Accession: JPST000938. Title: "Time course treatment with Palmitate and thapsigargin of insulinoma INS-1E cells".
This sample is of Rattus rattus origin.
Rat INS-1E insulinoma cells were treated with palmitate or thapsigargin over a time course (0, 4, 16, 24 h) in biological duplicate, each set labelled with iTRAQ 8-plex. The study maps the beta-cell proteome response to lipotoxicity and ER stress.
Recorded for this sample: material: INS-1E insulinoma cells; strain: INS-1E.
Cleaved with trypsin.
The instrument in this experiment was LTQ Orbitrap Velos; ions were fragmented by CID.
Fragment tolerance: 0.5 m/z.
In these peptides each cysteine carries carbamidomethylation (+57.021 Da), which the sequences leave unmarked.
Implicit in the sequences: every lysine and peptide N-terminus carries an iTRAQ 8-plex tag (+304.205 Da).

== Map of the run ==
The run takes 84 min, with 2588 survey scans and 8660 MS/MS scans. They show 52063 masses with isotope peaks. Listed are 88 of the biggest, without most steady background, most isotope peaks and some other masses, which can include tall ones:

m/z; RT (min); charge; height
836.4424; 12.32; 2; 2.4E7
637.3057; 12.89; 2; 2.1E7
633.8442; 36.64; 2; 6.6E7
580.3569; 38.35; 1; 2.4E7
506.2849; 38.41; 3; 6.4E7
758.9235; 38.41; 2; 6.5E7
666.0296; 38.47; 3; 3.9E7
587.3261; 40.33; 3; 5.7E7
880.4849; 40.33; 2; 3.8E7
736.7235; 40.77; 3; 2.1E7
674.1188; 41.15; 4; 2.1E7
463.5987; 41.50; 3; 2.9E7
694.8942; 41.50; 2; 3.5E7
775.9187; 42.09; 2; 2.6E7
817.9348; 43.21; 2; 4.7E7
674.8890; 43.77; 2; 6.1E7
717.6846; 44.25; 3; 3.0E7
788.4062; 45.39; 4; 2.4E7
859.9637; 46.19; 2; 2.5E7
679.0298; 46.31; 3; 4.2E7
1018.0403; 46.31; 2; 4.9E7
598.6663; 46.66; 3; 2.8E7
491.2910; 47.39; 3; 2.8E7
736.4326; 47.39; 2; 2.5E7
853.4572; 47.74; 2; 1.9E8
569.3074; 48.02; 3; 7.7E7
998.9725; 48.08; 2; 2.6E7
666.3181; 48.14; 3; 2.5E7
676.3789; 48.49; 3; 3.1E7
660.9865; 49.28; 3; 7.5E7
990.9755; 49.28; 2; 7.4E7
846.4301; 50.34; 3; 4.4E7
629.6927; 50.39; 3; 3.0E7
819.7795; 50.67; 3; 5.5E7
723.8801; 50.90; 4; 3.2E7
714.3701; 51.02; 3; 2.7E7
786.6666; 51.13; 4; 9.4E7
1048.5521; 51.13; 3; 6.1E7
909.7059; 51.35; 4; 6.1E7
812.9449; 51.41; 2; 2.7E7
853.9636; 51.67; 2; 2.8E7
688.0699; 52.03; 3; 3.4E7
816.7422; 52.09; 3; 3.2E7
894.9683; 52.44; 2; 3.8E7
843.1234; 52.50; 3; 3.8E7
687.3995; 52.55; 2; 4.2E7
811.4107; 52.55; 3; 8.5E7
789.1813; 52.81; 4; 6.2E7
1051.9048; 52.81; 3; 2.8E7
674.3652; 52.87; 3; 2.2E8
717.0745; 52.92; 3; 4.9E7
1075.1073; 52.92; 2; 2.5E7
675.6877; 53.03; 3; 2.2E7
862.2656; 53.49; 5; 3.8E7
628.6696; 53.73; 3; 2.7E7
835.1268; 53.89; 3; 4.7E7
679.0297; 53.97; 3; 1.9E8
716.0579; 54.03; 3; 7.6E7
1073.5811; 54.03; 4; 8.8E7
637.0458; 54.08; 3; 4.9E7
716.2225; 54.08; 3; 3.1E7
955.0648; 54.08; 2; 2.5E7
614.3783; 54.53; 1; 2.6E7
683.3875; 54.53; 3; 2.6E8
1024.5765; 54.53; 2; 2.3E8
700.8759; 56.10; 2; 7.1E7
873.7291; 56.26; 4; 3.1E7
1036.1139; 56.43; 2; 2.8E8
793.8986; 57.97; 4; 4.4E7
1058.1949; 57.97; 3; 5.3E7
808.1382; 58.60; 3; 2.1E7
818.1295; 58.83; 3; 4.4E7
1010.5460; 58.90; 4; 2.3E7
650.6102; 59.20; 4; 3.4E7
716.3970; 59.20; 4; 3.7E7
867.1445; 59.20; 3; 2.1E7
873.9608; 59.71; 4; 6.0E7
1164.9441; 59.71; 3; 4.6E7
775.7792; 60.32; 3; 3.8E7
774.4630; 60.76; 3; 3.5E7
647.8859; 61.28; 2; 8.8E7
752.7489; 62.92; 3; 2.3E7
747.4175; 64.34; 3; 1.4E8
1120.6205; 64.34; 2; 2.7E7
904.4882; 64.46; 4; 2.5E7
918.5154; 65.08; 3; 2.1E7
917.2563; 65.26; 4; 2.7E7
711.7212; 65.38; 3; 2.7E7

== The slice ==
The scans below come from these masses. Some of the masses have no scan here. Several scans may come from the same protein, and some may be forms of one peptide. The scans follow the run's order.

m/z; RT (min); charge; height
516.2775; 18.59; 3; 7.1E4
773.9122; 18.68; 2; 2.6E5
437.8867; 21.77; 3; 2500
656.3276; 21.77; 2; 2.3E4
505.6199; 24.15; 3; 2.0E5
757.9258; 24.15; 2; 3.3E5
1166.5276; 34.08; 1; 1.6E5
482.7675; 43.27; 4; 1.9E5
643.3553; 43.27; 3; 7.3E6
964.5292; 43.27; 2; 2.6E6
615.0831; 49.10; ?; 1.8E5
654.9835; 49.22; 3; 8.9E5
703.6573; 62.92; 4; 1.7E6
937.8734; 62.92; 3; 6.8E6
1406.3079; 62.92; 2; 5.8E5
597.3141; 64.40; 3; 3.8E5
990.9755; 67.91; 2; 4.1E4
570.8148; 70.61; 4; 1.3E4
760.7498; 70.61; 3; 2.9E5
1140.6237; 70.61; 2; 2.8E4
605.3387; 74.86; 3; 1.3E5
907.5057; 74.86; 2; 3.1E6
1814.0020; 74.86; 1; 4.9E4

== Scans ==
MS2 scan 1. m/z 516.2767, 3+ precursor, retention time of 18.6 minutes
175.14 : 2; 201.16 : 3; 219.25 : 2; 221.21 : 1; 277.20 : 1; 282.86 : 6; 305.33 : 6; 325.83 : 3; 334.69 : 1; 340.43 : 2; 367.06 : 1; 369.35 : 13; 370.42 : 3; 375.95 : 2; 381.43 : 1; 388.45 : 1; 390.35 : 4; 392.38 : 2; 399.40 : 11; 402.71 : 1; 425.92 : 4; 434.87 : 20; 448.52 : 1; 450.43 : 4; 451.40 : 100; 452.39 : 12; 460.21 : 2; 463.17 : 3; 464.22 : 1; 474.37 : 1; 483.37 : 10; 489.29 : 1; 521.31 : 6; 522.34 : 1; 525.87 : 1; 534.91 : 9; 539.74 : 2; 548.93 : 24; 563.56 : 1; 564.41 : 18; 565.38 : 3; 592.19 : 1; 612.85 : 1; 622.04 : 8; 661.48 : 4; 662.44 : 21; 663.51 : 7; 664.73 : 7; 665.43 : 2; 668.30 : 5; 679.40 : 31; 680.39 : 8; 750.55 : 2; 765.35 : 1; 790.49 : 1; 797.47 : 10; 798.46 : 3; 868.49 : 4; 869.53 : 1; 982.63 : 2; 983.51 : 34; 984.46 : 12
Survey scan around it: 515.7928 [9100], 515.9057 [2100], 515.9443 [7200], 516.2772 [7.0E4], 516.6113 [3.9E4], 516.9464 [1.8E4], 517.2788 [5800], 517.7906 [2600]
Shortlist:
1. SEM(ox)EADIK - 0.99
Assigned peaks:
175.14 : 2 [n/a]; 201.16 : 3 [n/a]; 219.25 : 2 [n/a]; 221.21 : 1 [n/a]; 277.20 : 1 [n/a]; 282.86 : 6 [y2^2]; 305.33 : 6 [n/a]; 325.83 : 3 [n/a]; 334.69 : 1 [n/a]; 340.43 : 2 [n/a]; 367.06 : 1 [n/a]; 369.35 : 13 [n/a]; 370.42 : 3 [n/a]; 375.95 : 2 [y4^2]; 381.43 : 1 [n/a]; 388.45 : 1 [n/a]; 390.35 : 4 [b4-18^2]; 392.38 : 2 [b1]; 399.40 : 11 [b4^2]; 402.71 : 1 [n/a]; 425.92 : 4 [b5-18^2]; 434.87 : 20 [b5^2]; 448.52 : 1 [n/a]; 450.43 : 4 [n/a]; 451.40 : 100 [y1]; 452.39 : 12 [y1 13C]; 460.21 : 2 [n/a]; 463.17 : 3 [n/a]; 464.22 : 1 [n/a]; 474.37 : 1 [n/a]; 483.37 : 10 [b6-18^2]; 489.29 : 1 [n/a]; 521.31 : 6 [b2]; 522.34 : 1 [b2 13C]; 525.87 : 1 [n/a]; 534.91 : 9 [n/a]; 539.74 : 2 [n/a]; 548.93 : 24 [b7^2]; 563.56 : 1 [n/a]; 564.41 : 18 [y2]; 565.38 : 3 [y2 13C]; 592.19 : 1 [n/a]; 612.85 : 1 [n/a]; 622.04 : 8 [n/a]; 661.48 : 4 [y3-18]; 662.44 : 21 [y3-17]; 663.51 : 7 [y3-17 13C]; 664.73 : 7 [n/a]; 665.43 : 2 [n/a]; 668.30 : 5 [b3]; 679.40 : 31 [y3]; 680.39 : 8 [y3 13C]; 750.55 : 2 [y4]; 765.35 : 1 [n/a]; 790.49 : 1 [n/a]; 797.47 : 10 [b4]; 798.46 : 3 [b4 13C]; 868.49 : 4 [b5]; 869.53 : 1 [b5 13C]; 982.63 : 2 [n/a]; 983.51 : 34 [b6]; 984.46 : 12 [b6 13C]

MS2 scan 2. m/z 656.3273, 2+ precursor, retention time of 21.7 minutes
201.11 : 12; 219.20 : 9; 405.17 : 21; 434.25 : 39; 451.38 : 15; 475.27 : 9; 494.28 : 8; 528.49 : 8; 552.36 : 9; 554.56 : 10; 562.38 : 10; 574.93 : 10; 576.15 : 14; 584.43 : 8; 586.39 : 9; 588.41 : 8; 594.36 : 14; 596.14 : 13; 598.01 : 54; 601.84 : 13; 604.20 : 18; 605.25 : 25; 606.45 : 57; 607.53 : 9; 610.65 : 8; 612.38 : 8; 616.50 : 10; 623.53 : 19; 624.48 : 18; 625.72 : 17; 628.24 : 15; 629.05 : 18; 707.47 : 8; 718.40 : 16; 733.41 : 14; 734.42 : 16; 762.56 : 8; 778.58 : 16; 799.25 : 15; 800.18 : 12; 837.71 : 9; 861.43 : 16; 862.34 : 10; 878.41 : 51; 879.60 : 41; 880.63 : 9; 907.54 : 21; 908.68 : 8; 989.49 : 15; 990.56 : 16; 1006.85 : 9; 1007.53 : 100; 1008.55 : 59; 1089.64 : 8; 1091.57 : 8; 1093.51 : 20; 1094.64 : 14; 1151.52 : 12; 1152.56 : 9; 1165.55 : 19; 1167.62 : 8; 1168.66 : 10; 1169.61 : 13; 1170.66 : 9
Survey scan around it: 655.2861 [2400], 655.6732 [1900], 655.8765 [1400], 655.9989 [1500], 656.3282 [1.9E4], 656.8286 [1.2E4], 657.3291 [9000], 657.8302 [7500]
Shortlist:
1. ECLAETER - 0.99
Assigned peaks:
201.11 : 12 [n/a]; 219.20 : 9 [n/a]; 405.17 : 21 [y3]; 434.25 : 39 [b1]; 451.38 : 15 [n/a]; 475.27 : 9 [n/a]; 494.28 : 8 [n/a]; 528.49 : 8 [n/a]; 552.36 : 9 [n/a]; 554.56 : 10 [n/a]; 562.38 : 10 [n/a]; 574.93 : 10 [n/a]; 576.15 : 14 [n/a]; 584.43 : 8 [n/a]; 586.39 : 9 [n/a]; 588.41 : 8 [y5-17]; 594.36 : 14 [b2]; 596.14 : 13 [n/a]; 598.01 : 54 [n/a]; 601.84 : 13 [n/a]; 604.20 : 18 [n/a]; 605.25 : 25 [y5]; 606.45 : 57 [n/a]; 607.53 : 9 [n/a]; 610.65 : 8 [n/a]; 612.38 : 8 [n/a]; 616.50 : 10 [n/a]; 623.53 : 19 [n/a]; 624.48 : 18 [n/a]; 625.72 : 17 [n/a]; 628.24 : 15 [n/a]; 629.05 : 18 [n/a]; 707.47 : 8 [b3]; 718.40 : 16 [y6]; 733.41 : 14 [n/a]; 734.42 : 16 [n/a]; 762.56 : 8 [n/a]; 778.58 : 16 [n/a]; 799.25 : 15 [n/a]; 800.18 : 12 [n/a]; 837.71 : 9 [n/a]; 861.43 : 16 [y7-17]; 862.34 : 10 [y7-17 13C]; 878.41 : 51 [y7]; 879.60 : 41 [n/a]; 880.63 : 9 [n/a]; 907.54 : 21 [b5]; 908.68 : 8 [b5 13C]; 989.49 : 15 [n/a]; 990.56 : 16 [b6-18]; 1006.85 : 9 [n/a]; 1007.53 : 100 [n/a]; 1008.55 : 59 [n/a]; 1089.64 : 8 [n/a]; 1091.57 : 8 [n/a]; 1093.51 : 20 [n/a]; 1094.64 : 14 [n/a]; 1151.52 : 12 [n/a]; 1152.56 : 9 [n/a]; 1165.55 : 19 [n/a]; 1167.62 : 8 [n/a]; 1168.66 : 10 [n/a]; 1169.61 : 13 [n/a]; 1170.66 : 9 [n/a]

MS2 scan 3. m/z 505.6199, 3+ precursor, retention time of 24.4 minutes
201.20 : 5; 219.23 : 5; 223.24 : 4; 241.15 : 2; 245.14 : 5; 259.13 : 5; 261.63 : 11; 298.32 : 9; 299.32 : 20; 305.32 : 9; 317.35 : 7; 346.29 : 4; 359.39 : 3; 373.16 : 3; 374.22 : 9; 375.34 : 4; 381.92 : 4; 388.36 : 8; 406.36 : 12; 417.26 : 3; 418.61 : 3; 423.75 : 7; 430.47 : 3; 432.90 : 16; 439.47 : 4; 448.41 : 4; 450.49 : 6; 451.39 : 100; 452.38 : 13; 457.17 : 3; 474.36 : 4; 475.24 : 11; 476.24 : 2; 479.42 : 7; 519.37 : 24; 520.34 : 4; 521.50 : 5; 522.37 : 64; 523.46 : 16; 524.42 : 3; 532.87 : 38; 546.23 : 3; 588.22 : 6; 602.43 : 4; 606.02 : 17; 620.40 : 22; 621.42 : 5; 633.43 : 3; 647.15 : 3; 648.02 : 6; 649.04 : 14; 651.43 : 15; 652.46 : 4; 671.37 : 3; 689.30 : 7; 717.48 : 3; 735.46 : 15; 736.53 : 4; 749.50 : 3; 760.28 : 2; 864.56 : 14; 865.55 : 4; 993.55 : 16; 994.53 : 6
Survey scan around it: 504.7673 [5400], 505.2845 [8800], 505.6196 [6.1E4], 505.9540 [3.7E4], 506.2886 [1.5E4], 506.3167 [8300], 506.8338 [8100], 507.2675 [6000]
Shortlist:
1. TLTDEEAK - 0.99
Assigned peaks:
201.20 : 5 [n/a]; 219.23 : 5 [n/a]; 223.24 : 4 [n/a]; 241.15 : 2 [n/a]; 245.14 : 5 [n/a]; 259.13 : 5 [n/a]; 261.63 : 11 [y2^2]; 298.32 : 9 [n/a]; 299.32 : 20 [n/a]; 305.32 : 9 [n/a]; 317.35 : 7 [n/a]; 346.29 : 4 [n/a]; 359.39 : 3 [n/a]; 373.16 : 3 [n/a]; 374.22 : 9 [n/a]; 375.34 : 4 [n/a]; 381.92 : 4 [n/a]; 388.36 : 8 [n/a]; 406.36 : 12 [b1]; 417.26 : 3 [n/a]; 418.61 : 3 [n/a]; 423.75 : 7 [n/a]; 430.47 : 3 [n/a]; 432.90 : 16 [b5^2]; 439.47 : 4 [n/a]; 448.41 : 4 [y5^2]; 450.49 : 6 [n/a]; 451.39 : 100 [y1]; 452.38 : 13 [y1 13C]; 457.17 : 3 [n/a]; 474.36 : 4 [n/a]; 475.24 : 11 [n/a]; 476.24 : 2 [n/a]; 479.42 : 7 [n/a]; 519.37 : 24 [b2]; 520.34 : 4 [b2 13C]; 521.50 : 5 [n/a]; 522.37 : 64 [y2]; 523.46 : 16 [y2 13C]; 524.42 : 3 [n/a]; 532.87 : 38 [b7^2]; 546.23 : 3 [n/a]; 588.22 : 6 [n/a]; 602.43 : 4 [b3-18]; 606.02 : 17 [n/a]; 620.40 : 22 [b3]; 621.42 : 5 [b3 13C]; 633.43 : 3 [y3-18]; 647.15 : 3 [n/a]; 648.02 : 6 [n/a]; 649.04 : 14 [n/a]; 651.43 : 15 [y3]; 652.46 : 4 [y3 13C]; 671.37 : 3 [n/a]; 689.30 : 7 [n/a]; 717.48 : 3 [b4-18]; 735.46 : 15 [b4]; 736.53 : 4 [b4 13C]; 749.50 : 3 [n/a]; 760.28 : 2 [n/a]; 864.56 : 14 [b5]; 865.55 : 4 [b5 13C]; 993.55 : 16 [b6]; 994.53 : 6 [b6 13C]

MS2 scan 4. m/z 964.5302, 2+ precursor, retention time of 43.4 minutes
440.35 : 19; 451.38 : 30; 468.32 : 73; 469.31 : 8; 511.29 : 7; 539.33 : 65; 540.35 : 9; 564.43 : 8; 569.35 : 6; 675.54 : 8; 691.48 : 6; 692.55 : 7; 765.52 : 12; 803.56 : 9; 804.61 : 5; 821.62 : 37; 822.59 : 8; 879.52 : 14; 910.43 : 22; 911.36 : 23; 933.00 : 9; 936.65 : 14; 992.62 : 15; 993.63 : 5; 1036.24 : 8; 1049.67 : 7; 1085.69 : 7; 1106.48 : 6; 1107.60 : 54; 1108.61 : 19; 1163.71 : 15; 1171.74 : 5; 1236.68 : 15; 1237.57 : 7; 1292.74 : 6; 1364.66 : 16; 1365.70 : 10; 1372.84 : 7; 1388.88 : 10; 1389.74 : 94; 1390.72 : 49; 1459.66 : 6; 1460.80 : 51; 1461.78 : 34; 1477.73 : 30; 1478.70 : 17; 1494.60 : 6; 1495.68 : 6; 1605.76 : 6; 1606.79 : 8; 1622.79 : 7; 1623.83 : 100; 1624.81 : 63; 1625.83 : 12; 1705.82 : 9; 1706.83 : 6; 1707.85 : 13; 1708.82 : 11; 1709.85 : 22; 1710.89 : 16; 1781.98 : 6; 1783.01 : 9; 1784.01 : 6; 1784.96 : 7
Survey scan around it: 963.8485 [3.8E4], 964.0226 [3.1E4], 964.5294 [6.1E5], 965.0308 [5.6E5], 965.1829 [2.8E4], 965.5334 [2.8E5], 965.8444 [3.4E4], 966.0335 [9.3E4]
Shortlist:
1. YAPENLDEQIK - 0.99
Assigned peaks:
440.35 : 19 [a1]; 451.38 : 30 [y1]; 468.32 : 73 [b1]; 469.31 : 8 [b1 13C]; 511.29 : 7 [a2]; 539.33 : 65 [b2]; 540.35 : 9 [b2 13C]; 564.43 : 8 [y2]; 569.35 : 6 [n/a]; 675.54 : 8 [y3-17]; 691.48 : 6 [n/a]; 692.55 : 7 [y3]; 765.52 : 12 [b4]; 803.56 : 9 [y4-18]; 804.61 : 5 [n/a]; 821.62 : 37 [y4]; 822.59 : 8 [y4 13C]; 879.52 : 14 [b5]; 910.43 : 22 [n/a]; 911.36 : 23 [n/a]; 933.00 : 9 [n/a]; 936.65 : 14 [y5]; 992.62 : 15 [b6]; 993.63 : 5 [b6 13C]; 1036.24 : 8 [n/a]; 1049.67 : 7 [y6]; 1085.69 : 7 [n/a]; 1106.48 : 6 [n/a]; 1107.60 : 54 [b7]; 1108.61 : 19 [b7 13C]; 1163.71 : 15 [y7]; 1171.74 : 5 [n/a]; 1236.68 : 15 [b8]; 1237.57 : 7 [b8 13C]; 1292.74 : 6 [y8]; 1364.66 : 16 [b9]; 1365.70 : 10 [b9 13C]; 1372.84 : 7 [y9-17]; 1388.88 : 10 [n/a]; 1389.74 : 94 [y9]; 1390.72 : 49 [y9 13C]; 1459.66 : 6 [b10-18]; 1460.80 : 51 [y10]; 1461.78 : 34 [y10 13C]; 1477.73 : 30 [b10]; 1478.70 : 17 [b10 13C]; 1494.60 : 6 [n/a]; 1495.68 : 6 [n/a]; 1605.76 : 6 [n/a]; 1606.79 : 8 [n/a]; 1622.79 : 7 [n/a]; 1623.83 : 100 [n/a]; 1624.81 : 63 [n/a]; 1625.83 : 12 [n/a]; 1705.82 : 9 [n/a]; 1706.83 : 6 [n/a]; 1707.85 : 13 [n/a]; 1708.82 : 11 [n/a]; 1709.85 : 22 [n/a]; 1710.89 : 16 [n/a]; 1781.98 : 6 [n/a]; 1783.01 : 9 [n/a]; 1784.01 : 6 [n/a]; 1784.96 : 7 [n/a]

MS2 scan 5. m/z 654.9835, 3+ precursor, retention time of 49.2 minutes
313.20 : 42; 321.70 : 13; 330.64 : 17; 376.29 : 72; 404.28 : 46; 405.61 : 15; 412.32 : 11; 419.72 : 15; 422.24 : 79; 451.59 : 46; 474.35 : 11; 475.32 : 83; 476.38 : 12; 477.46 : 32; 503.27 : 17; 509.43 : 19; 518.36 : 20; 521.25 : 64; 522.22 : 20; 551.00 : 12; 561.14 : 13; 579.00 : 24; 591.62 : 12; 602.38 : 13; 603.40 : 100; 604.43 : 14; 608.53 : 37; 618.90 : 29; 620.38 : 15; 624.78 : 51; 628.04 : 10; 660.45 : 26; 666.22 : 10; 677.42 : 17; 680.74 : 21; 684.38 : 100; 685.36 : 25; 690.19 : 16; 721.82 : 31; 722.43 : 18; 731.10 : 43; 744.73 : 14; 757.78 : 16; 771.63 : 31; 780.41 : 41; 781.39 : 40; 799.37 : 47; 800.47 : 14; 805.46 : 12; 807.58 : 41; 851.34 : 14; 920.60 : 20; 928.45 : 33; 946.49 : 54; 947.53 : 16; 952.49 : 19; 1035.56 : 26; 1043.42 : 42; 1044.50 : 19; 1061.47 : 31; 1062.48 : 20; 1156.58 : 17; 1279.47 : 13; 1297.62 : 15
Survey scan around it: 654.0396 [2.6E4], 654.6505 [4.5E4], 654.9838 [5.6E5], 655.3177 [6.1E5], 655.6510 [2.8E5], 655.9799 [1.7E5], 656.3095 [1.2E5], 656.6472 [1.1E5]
Shortlist:
1. AVQGM(ox)LDFD(-h2o)YVCSR - 0.65
2. AVQGM(ox)LD(-h2o)FDYVCSR - 0.20
Assigned peaks under the best match:
313.20 : 42 [n/a]; 321.70 : 13 [n/a]; 330.64 : 17 [n/a]; 376.29 : 72 [b1]; 404.28 : 46 [n/a]; 405.61 : 15 [n/a]; 412.32 : 11 [n/a]; 419.72 : 15 [n/a]; 422.24 : 79 [y3]; 451.59 : 46 [n/a]; 474.35 : 11 [n/a]; 475.32 : 83 [b2]; 476.38 : 12 [b2 13C]; 477.46 : 32 [n/a]; 503.27 : 17 [y4-18]; 509.43 : 19 [b7-18^2]; 518.36 : 20 [b7^2]; 521.25 : 64 [y4]; 522.22 : 20 [n/a]; 551.00 : 12 [n/a]; 561.14 : 13 [n/a]; 579.00 : 24 [y9^2]; 591.62 : 12 [n/a]; 602.38 : 13 [n/a]; 603.40 : 100 [b3]; 604.43 : 14 [b3 13C]; 608.53 : 37 [n/a]; 618.90 : 29 [n/a]; 620.38 : 15 [n/a]; 624.78 : 51 [n/a]; 628.04 : 10 [n/a]; 660.45 : 26 [b4]; 666.22 : 10 [n/a]; 677.42 : 17 [n/a]; 680.74 : 21 [y11^2]; 684.38 : 100 [y5]; 685.36 : 25 [y5 13C]; 690.19 : 16 [n/a]; 721.82 : 31 [b10^2]; 722.43 : 18 [n/a]; 731.10 : 43 [n/a]; 744.73 : 14 [y12^2]; 757.78 : 16 [n/a]; 771.63 : 31 [b11^2]; 780.41 : 41 [n/a]; 781.39 : 40 [y6]; 799.37 : 47 [n/a]; 800.47 : 14 [n/a]; 805.46 : 12 [n/a]; 807.58 : 41 [b5]; 851.34 : 14 [b12^2]; 920.60 : 20 [b6]; 928.45 : 33 [y7]; 946.49 : 54 [n/a]; 947.53 : 16 [n/a]; 952.49 : 19 [n/a]; 1035.56 : 26 [b7]; 1043.42 : 42 [y8]; 1044.50 : 19 [y8 13C]; 1061.47 : 31 [n/a]; 1062.48 : 20 [n/a]; 1156.58 : 17 [y9]; 1279.47 : 13 [n/a]; 1297.62 : 15 [n/a]

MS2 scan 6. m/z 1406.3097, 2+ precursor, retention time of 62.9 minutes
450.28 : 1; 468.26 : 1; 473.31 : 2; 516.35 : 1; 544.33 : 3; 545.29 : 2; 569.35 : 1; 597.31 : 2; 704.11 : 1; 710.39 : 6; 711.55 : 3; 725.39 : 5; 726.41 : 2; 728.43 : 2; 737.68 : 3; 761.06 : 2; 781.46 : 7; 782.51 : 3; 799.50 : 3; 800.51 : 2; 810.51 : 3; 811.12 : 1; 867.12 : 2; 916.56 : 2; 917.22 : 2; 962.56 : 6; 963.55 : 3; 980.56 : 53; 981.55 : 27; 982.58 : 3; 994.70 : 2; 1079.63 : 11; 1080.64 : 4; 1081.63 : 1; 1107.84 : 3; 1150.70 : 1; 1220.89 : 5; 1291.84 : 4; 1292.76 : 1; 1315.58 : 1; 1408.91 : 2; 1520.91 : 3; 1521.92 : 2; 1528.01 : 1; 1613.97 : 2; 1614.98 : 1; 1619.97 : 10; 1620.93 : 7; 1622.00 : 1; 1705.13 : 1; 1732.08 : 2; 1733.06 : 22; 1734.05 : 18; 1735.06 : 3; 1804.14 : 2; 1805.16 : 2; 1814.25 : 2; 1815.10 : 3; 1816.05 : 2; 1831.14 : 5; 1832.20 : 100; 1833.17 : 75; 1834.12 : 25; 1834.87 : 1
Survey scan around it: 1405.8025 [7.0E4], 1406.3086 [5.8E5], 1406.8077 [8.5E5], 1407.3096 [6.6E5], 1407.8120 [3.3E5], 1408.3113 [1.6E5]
Shortlist:
1. KGTVLLADNVIVPGTPDFLAY - 0.99
Assigned peaks:
450.28 : 1 [n/a]; 468.26 : 1 [n/a]; 473.31 : 2 [n/a]; 516.35 : 1 [n/a]; 544.33 : 3 [n/a]; 545.29 : 2 [n/a]; 569.35 : 1 [n/a]; 597.31 : 2 [n/a]; 704.11 : 1 [n/a]; 710.39 : 6 [n/a]; 711.55 : 3 [n/a]; 725.39 : 5 [y6]; 726.41 : 2 [y6 13C]; 728.43 : 2 [n/a]; 737.68 : 3 [b1]; 761.06 : 2 [n/a]; 781.46 : 7 [n/a]; 782.51 : 3 [n/a]; 799.50 : 3 [n/a]; 800.51 : 2 [n/a]; 810.51 : 3 [n/a]; 811.12 : 1 [n/a]; 867.12 : 2 [n/a]; 916.56 : 2 [n/a]; 917.22 : 2 [n/a]; 962.56 : 6 [y9-18]; 963.55 : 3 [n/a]; 980.56 : 53 [y9]; 981.55 : 27 [y9 13C]; 982.58 : 3 [n/a]; 994.70 : 2 [b4]; 1079.63 : 11 [y10]; 1080.64 : 4 [y10 13C]; 1081.63 : 1 [n/a]; 1107.84 : 3 [b5]; 1150.70 : 1 [n/a]; 1220.89 : 5 [b6]; 1291.84 : 4 [n/a]; 1292.76 : 1 [n/a]; 1315.58 : 1 [n/a]; 1408.91 : 2 [n/a]; 1520.91 : 3 [n/a]; 1521.92 : 2 [n/a]; 1528.01 : 1 [n/a]; 1613.97 : 2 [n/a]; 1614.98 : 1 [n/a]; 1619.97 : 10 [b10]; 1620.93 : 7 [b10 13C]; 1622.00 : 1 [n/a]; 1705.13 : 1 [n/a]; 1732.08 : 2 [n/a]; 1733.06 : 22 [b11]; 1734.05 : 18 [b11 13C]; 1735.06 : 3 [n/a]; 1804.14 : 2 [a12]; 1805.16 : 2 [n/a]; 1814.25 : 2 [b12-18]; 1815.10 : 3 [b12-17]; 1816.05 : 2 [b12-17 13C]; 1831.14 : 5 [n/a]; 1832.20 : 100 [b12]; 1833.17 : 75 [b12 13C]; 1834.12 : 25 [n/a]; 1834.87 : 1 [n/a]

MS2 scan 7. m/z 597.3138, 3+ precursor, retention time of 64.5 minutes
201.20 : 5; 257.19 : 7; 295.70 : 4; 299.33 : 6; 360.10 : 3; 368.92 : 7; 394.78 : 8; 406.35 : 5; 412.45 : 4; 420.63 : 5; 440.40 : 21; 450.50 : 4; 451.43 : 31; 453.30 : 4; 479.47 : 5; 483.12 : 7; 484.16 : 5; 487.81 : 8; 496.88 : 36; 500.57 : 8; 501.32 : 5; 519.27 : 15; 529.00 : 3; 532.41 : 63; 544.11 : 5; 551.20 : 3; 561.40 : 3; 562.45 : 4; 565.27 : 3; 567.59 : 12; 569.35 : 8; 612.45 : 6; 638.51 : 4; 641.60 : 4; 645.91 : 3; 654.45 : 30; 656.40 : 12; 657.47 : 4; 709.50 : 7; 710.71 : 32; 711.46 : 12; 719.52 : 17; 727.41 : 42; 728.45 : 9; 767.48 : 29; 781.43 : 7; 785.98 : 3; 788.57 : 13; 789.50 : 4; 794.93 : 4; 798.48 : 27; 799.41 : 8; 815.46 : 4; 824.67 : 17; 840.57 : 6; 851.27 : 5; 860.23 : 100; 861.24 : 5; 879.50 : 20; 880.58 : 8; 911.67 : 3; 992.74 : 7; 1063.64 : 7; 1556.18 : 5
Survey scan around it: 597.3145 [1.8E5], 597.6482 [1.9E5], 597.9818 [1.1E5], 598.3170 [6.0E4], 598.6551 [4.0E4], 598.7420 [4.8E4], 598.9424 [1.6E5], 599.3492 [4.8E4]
Shortlist: unassigned

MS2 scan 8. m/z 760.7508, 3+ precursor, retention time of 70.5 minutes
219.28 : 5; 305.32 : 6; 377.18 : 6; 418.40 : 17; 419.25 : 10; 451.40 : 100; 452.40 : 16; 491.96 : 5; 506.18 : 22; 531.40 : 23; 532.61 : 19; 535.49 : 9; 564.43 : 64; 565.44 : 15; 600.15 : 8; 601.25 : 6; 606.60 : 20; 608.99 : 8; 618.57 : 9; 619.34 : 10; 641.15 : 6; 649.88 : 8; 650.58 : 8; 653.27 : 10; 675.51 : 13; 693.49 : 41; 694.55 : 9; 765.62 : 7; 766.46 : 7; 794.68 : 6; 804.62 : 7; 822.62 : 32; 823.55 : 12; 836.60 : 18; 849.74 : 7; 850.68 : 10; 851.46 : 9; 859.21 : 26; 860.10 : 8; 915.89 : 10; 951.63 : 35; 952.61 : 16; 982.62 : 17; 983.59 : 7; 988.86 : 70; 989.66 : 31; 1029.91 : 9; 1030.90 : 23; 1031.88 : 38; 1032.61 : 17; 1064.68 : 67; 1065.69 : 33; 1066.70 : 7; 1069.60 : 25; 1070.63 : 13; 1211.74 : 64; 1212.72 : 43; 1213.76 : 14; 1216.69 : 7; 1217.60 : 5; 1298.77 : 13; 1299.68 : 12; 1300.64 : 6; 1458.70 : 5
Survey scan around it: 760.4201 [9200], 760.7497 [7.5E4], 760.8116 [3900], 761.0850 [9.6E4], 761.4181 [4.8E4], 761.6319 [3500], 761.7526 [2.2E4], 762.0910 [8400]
Shortlist:
1. LLSFADLFSCEELK - 0.99
Assigned peaks:
219.28 : 5 [n/a]; 305.32 : 6 [n/a]; 377.18 : 6 [n/a]; 418.40 : 17 [b1]; 419.25 : 10 [n/a]; 451.40 : 100 [y1]; 452.40 : 16 [y1 13C]; 491.96 : 5 [y5^2]; 506.18 : 22 [n/a]; 531.40 : 23 [b2]; 532.61 : 19 [n/a]; 535.49 : 9 [y6^2]; 564.43 : 64 [y2]; 565.44 : 15 [y2 13C]; 600.15 : 8 [n/a]; 601.25 : 6 [n/a]; 606.60 : 20 [b8^2]; 608.99 : 8 [y7^2]; 618.57 : 9 [b3]; 619.34 : 10 [n/a]; 641.15 : 6 [b9-18^2]; 649.88 : 8 [b9^2]; 650.58 : 8 [n/a]; 653.27 : 10 [n/a]; 675.51 : 13 [y3-18]; 693.49 : 41 [y3]; 694.55 : 9 [y3 13C]; 765.62 : 7 [b4]; 766.46 : 7 [n/a]; 794.68 : 6 [b11^2]; 804.62 : 7 [y4-18]; 822.62 : 32 [y4]; 823.55 : 12 [y4 13C]; 836.60 : 18 [b5]; 849.74 : 7 [n/a]; 850.68 : 10 [n/a]; 851.46 : 9 [n/a]; 859.21 : 26 [b12^2]; 860.10 : 8 [n/a]; 915.89 : 10 [b13^2]; 951.63 : 35 [b6]; 952.61 : 16 [b6 13C]; 982.62 : 17 [y5]; 983.59 : 7 [y5 13C]; 988.86 : 70 [n/a]; 989.66 : 31 [n/a]; 1029.91 : 9 [n/a]; 1030.90 : 23 [n/a]; 1031.88 : 38 [n/a]; 1032.61 : 17 [n/a]; 1064.68 : 67 [b7]; 1065.69 : 33 [b7 13C]; 1066.70 : 7 [n/a]; 1069.60 : 25 [y6]; 1070.63 : 13 [y6 13C]; 1211.74 : 64 [b8]; 1212.72 : 43 [b8 13C]; 1213.76 : 14 [n/a]; 1216.69 : 7 [y7]; 1217.60 : 5 [y7 13C]; 1298.77 : 13 [b9]; 1299.68 : 12 [b9 13C]; 1300.64 : 6 [n/a]; 1458.70 : 5 [b10]

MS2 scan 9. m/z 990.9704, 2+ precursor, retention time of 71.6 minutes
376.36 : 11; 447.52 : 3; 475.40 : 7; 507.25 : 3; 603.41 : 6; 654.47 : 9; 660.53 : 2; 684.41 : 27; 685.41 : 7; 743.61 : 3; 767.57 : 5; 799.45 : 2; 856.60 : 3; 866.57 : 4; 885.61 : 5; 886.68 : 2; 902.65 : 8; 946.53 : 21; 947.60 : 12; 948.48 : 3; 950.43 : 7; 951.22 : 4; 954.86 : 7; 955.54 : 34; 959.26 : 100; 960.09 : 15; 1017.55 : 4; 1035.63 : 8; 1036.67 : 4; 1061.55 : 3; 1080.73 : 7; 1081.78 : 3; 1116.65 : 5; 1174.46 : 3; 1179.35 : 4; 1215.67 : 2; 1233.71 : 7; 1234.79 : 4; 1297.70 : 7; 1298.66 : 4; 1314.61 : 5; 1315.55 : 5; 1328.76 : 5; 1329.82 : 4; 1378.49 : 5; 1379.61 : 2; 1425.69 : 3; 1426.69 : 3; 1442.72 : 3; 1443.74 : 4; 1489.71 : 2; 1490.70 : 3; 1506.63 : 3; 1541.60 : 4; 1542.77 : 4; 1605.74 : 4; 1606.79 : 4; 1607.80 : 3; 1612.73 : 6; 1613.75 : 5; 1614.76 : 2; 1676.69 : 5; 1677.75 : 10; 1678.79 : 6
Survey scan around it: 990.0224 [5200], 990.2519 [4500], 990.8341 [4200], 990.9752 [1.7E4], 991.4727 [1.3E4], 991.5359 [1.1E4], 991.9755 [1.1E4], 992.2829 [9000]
Shortlist:
1. AVQGM(ox)LDFDYVCSR - 0.99
Assigned peaks:
376.36 : 11 [b1]; 447.52 : 3 [a2]; 475.40 : 7 [b2]; 507.25 : 3 [n/a]; 603.41 : 6 [b3]; 654.47 : 9 [n/a]; 660.53 : 2 [b4]; 684.41 : 27 [y5]; 685.41 : 7 [y5 13C]; 743.61 : 3 [n/a]; 767.57 : 5 [n/a]; 799.45 : 2 [y6]; 856.60 : 3 [n/a]; 866.57 : 4 [n/a]; 885.61 : 5 [n/a]; 886.68 : 2 [n/a]; 902.65 : 8 [b6-18]; 946.53 : 21 [y7]; 947.60 : 12 [y7 13C]; 948.48 : 3 [n/a]; 950.43 : 7 [n/a]; 951.22 : 4 [n/a]; 954.86 : 7 [n/a]; 955.54 : 34 [n/a]; 959.26 : 100 [n/a]; 960.09 : 15 [n/a]; 1017.55 : 4 [b7-18]; 1035.63 : 8 [b7]; 1036.67 : 4 [b7 13C]; 1061.55 : 3 [y8]; 1080.73 : 7 [n/a]; 1081.78 : 3 [n/a]; 1116.65 : 5 [n/a]; 1174.46 : 3 [n/a]; 1179.35 : 4 [n/a]; 1215.67 : 2 [n/a]; 1233.71 : 7 [n/a]; 1234.79 : 4 [n/a]; 1297.70 : 7 [b9]; 1298.66 : 4 [b9 13C]; 1314.61 : 5 [n/a]; 1315.55 : 5 [n/a]; 1328.76 : 5 [n/a]; 1329.82 : 4 [n/a]; 1378.49 : 5 [n/a]; 1379.61 : 2 [n/a]; 1425.69 : 3 [n/a]; 1426.69 : 3 [n/a]; 1442.72 : 3 [b10-18]; 1443.74 : 4 [b10-17]; 1489.71 : 2 [y12-17]; 1490.70 : 3 [n/a]; 1506.63 : 3 [y12]; 1541.60 : 4 [n/a]; 1542.77 : 4 [n/a]; 1605.74 : 4 [y13]; 1606.79 : 4 [y13 13C]; 1607.80 : 3 [n/a]; 1612.73 : 6 [n/a]; 1613.75 : 5 [n/a]; 1614.76 : 2 [n/a]; 1676.69 : 5 [n/a]; 1677.75 : 10 [n/a]; 1678.79 : 6 [n/a]

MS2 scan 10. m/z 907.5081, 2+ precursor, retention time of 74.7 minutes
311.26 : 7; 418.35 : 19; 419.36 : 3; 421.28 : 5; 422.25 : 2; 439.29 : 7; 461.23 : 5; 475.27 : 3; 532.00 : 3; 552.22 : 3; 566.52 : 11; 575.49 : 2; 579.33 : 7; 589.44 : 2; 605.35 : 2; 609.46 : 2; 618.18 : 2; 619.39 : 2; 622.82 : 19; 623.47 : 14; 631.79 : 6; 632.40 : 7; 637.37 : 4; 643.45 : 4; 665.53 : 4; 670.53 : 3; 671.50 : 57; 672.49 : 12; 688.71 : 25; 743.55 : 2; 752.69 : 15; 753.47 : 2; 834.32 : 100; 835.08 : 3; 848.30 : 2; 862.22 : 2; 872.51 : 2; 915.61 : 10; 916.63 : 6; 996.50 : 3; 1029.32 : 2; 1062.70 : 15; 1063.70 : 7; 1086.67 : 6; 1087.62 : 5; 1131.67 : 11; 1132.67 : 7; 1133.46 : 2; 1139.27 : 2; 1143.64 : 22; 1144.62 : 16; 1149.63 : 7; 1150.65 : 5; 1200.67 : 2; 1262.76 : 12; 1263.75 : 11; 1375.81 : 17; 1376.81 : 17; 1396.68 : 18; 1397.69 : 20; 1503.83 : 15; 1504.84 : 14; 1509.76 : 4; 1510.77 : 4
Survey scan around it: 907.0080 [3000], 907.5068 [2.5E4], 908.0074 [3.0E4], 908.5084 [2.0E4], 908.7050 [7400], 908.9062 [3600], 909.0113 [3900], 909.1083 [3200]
Shortlist:
1. LGPVPFFSLLQYE - 0.99
Assigned peaks:
311.26 : 7 [y2]; 418.35 : 19 [b1]; 419.36 : 3 [b1 13C]; 421.28 : 5 [y3-18]; 422.25 : 2 [n/a]; 439.29 : 7 [y3]; 461.23 : 5 [n/a]; 475.27 : 3 [b2]; 532.00 : 3 [n/a]; 552.22 : 3 [y4]; 566.52 : 11 [n/a]; 575.49 : 2 [n/a]; 579.33 : 7 [n/a]; 589.44 : 2 [n/a]; 605.35 : 2 [n/a]; 609.46 : 2 [n/a]; 618.18 : 2 [n/a]; 619.39 : 2 [n/a]; 622.82 : 19 [n/a]; 623.47 : 14 [n/a]; 631.79 : 6 [n/a]; 632.40 : 7 [n/a]; 637.37 : 4 [n/a]; 643.45 : 4 [a4]; 665.53 : 4 [y5]; 670.53 : 3 [n/a]; 671.50 : 57 [b4]; 672.49 : 12 [b4 13C]; 688.71 : 25 [n/a]; 743.55 : 2 [n/a]; 752.69 : 15 [n/a]; 753.47 : 2 [n/a]; 834.32 : 100 [n/a]; 835.08 : 3 [n/a]; 848.30 : 2 [n/a]; 862.22 : 2 [n/a]; 872.51 : 2 [n/a]; 915.61 : 10 [b6]; 916.63 : 6 [b6 13C]; 996.50 : 3 [n/a]; 1029.32 : 2 [n/a]; 1062.70 : 15 [b7]; 1063.70 : 7 [b7 13C]; 1086.67 : 6 [n/a]; 1087.62 : 5 [n/a]; 1131.67 : 11 [b8-18]; 1132.67 : 7 [b8-18 13C]; 1133.46 : 2 [n/a]; 1139.27 : 2 [n/a]; 1143.64 : 22 [y9]; 1144.62 : 16 [y9 13C]; 1149.63 : 7 [b8]; 1150.65 : 5 [b8 13C]; 1200.67 : 2 [n/a]; 1262.76 : 12 [b9]; 1263.75 : 11 [b9 13C]; 1375.81 : 17 [b10]; 1376.81 : 17 [b10 13C]; 1396.68 : 18 [y12]; 1397.69 : 20 [n/a]; 1503.83 : 15 [b11]; 1504.84 : 14 [b11 13C]; 1509.76 : 4 [n/a]; 1510.77 : 4 [n/a]

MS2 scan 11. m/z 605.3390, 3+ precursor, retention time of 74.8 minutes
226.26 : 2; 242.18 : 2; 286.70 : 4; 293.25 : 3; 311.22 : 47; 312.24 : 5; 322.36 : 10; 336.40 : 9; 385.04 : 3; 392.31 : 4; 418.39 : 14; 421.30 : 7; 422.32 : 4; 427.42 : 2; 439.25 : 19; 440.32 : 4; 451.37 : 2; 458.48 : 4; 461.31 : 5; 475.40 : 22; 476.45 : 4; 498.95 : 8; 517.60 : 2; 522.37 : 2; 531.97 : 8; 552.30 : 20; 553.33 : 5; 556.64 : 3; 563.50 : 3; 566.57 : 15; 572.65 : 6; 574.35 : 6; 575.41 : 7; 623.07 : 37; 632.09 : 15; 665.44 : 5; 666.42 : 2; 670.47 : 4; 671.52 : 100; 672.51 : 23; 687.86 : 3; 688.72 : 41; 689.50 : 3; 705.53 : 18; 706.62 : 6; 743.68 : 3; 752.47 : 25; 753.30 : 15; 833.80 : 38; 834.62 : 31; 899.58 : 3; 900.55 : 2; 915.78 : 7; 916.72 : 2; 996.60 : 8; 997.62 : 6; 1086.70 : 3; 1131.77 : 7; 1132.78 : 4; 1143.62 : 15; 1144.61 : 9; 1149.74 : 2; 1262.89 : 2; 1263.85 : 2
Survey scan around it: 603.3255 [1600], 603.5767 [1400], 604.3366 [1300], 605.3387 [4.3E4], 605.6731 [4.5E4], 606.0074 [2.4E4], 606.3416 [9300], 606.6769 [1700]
Same neutral mass as scan 10, in a different charge state and at about the same time. Shared peaks include scan 10's b6, b8, b9, y2, y3, y4, y5 and y9.
Shortlist:
1. LGPVPFFSLLQYE - 0.99
Assigned peaks:
226.26 : 2 [n/a]; 242.18 : 2 [n/a]; 286.70 : 4 [n/a]; 293.25 : 3 [y2-18]; 311.22 : 47 [y2]; 312.24 : 5 [n/a]; 322.36 : 10 [n/a]; 336.40 : 9 [b4^2]; 385.04 : 3 [n/a]; 392.31 : 4 [n/a]; 418.39 : 14 [b1]; 421.30 : 7 [y3-18]; 422.32 : 4 [n/a]; 427.42 : 2 [n/a]; 439.25 : 19 [y3]; 440.32 : 4 [y3 13C]; 451.37 : 2 [n/a]; 458.48 : 4 [b6^2]; 461.31 : 5 [n/a]; 475.40 : 22 [b2]; 476.45 : 4 [b2 13C]; 498.95 : 8 [n/a]; 517.60 : 2 [n/a]; 522.37 : 2 [n/a]; 531.97 : 8 [b7^2]; 552.30 : 20 [y4]; 553.33 : 5 [y4 13C]; 556.64 : 3 [n/a]; 563.50 : 3 [n/a]; 566.57 : 15 [b8-18^2]; 572.65 : 6 [n/a]; 574.35 : 6 [n/a]; 575.41 : 7 [b8^2]; 623.07 : 37 [b9-18^2]; 632.09 : 15 [b9^2]; 665.44 : 5 [y5]; 666.42 : 2 [y5 13C]; 670.47 : 4 [n/a]; 671.52 : 100 [b4]; 672.51 : 23 [b4 13C]; 687.86 : 3 [n/a]; 688.72 : 41 [b10^2]; 689.50 : 3 [n/a]; 705.53 : 18 [n/a]; 706.62 : 6 [n/a]; 743.68 : 3 [b11-18^2]; 752.47 : 25 [y6]; 753.30 : 15 [y6 13C]; 833.80 : 38 [b12^2]; 834.62 : 31 [n/a]; 899.58 : 3 [y7]; 900.55 : 2 [y7 13C]; 915.78 : 7 [b6]; 916.72 : 2 [b6 13C]; 996.60 : 8 [n/a]; 997.62 : 6 [n/a]; 1086.70 : 3 [n/a]; 1131.77 : 7 [b8-18]; 1132.78 : 4 [b8-18 13C]; 1143.62 : 15 [y9]; 1144.61 : 9 [y9 13C]; 1149.74 : 2 [b8]; 1262.89 : 2 [b9]; 1263.85 : 2 [b9 13C]

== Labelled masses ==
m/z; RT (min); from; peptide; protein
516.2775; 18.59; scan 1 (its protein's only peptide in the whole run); SEM(ox)EADIK; a variant or close relative of Golgb1 (rests on one peptide)
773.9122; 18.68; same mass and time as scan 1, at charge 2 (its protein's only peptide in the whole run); SEM(ox)EADIK; a variant or close relative of Golgb1 (rests on one peptide)
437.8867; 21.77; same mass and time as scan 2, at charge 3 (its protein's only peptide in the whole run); ECLAETER; Cdk2ap1 (rests on one peptide)
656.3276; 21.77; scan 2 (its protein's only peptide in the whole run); ECLAETER; Cdk2ap1 (rests on one peptide)
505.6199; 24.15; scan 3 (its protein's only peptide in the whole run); TLTDEEAK; Fryl (rests on one peptide)
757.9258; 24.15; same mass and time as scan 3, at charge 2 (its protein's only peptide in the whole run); TLTDEEAK; Fryl (rests on one peptide)
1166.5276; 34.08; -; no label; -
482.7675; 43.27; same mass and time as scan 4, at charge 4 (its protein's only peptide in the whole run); YAPENLDEQIK; Acad9 (rests on one peptide)
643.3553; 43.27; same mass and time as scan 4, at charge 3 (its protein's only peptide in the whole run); YAPENLDEQIK; Acad9 (rests on one peptide)
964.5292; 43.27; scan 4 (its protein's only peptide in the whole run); YAPENLDEQIK; Acad9 (rests on one peptide)
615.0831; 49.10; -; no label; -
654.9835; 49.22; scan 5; AVQGM(ox)LDFD(-h2o)YVCSR (site uncertain); Acly
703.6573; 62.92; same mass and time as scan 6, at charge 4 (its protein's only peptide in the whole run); KGTVLLADNVIVPGTPDFLAY; Comt (rests on one peptide)
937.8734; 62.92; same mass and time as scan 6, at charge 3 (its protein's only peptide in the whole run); KGTVLLADNVIVPGTPDFLAY; Comt (rests on one peptide)
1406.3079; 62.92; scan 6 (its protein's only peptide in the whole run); KGTVLLADNVIVPGTPDFLAY; Comt (rests on one peptide)
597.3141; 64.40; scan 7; no label; -
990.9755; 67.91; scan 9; AVQGM(ox)LDFDYVCSR; Acly
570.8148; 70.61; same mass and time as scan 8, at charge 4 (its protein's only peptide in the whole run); LLSFADLFSCEELK; Kbtbd2 (rests on one peptide)
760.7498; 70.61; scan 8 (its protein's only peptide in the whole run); LLSFADLFSCEELK; Kbtbd2 (rests on one peptide)
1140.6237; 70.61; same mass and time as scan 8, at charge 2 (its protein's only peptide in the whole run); LLSFADLFSCEELK; Kbtbd2 (rests on one peptide)
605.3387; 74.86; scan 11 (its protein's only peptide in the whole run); LGPVPFFSLLQYE; Aprt (rests on one peptide)
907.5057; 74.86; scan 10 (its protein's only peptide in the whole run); LGPVPFFSLLQYE; Aprt (rests on one peptide)
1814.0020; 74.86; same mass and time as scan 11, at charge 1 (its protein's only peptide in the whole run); LGPVPFFSLLQYE; Aprt (rests on one peptide)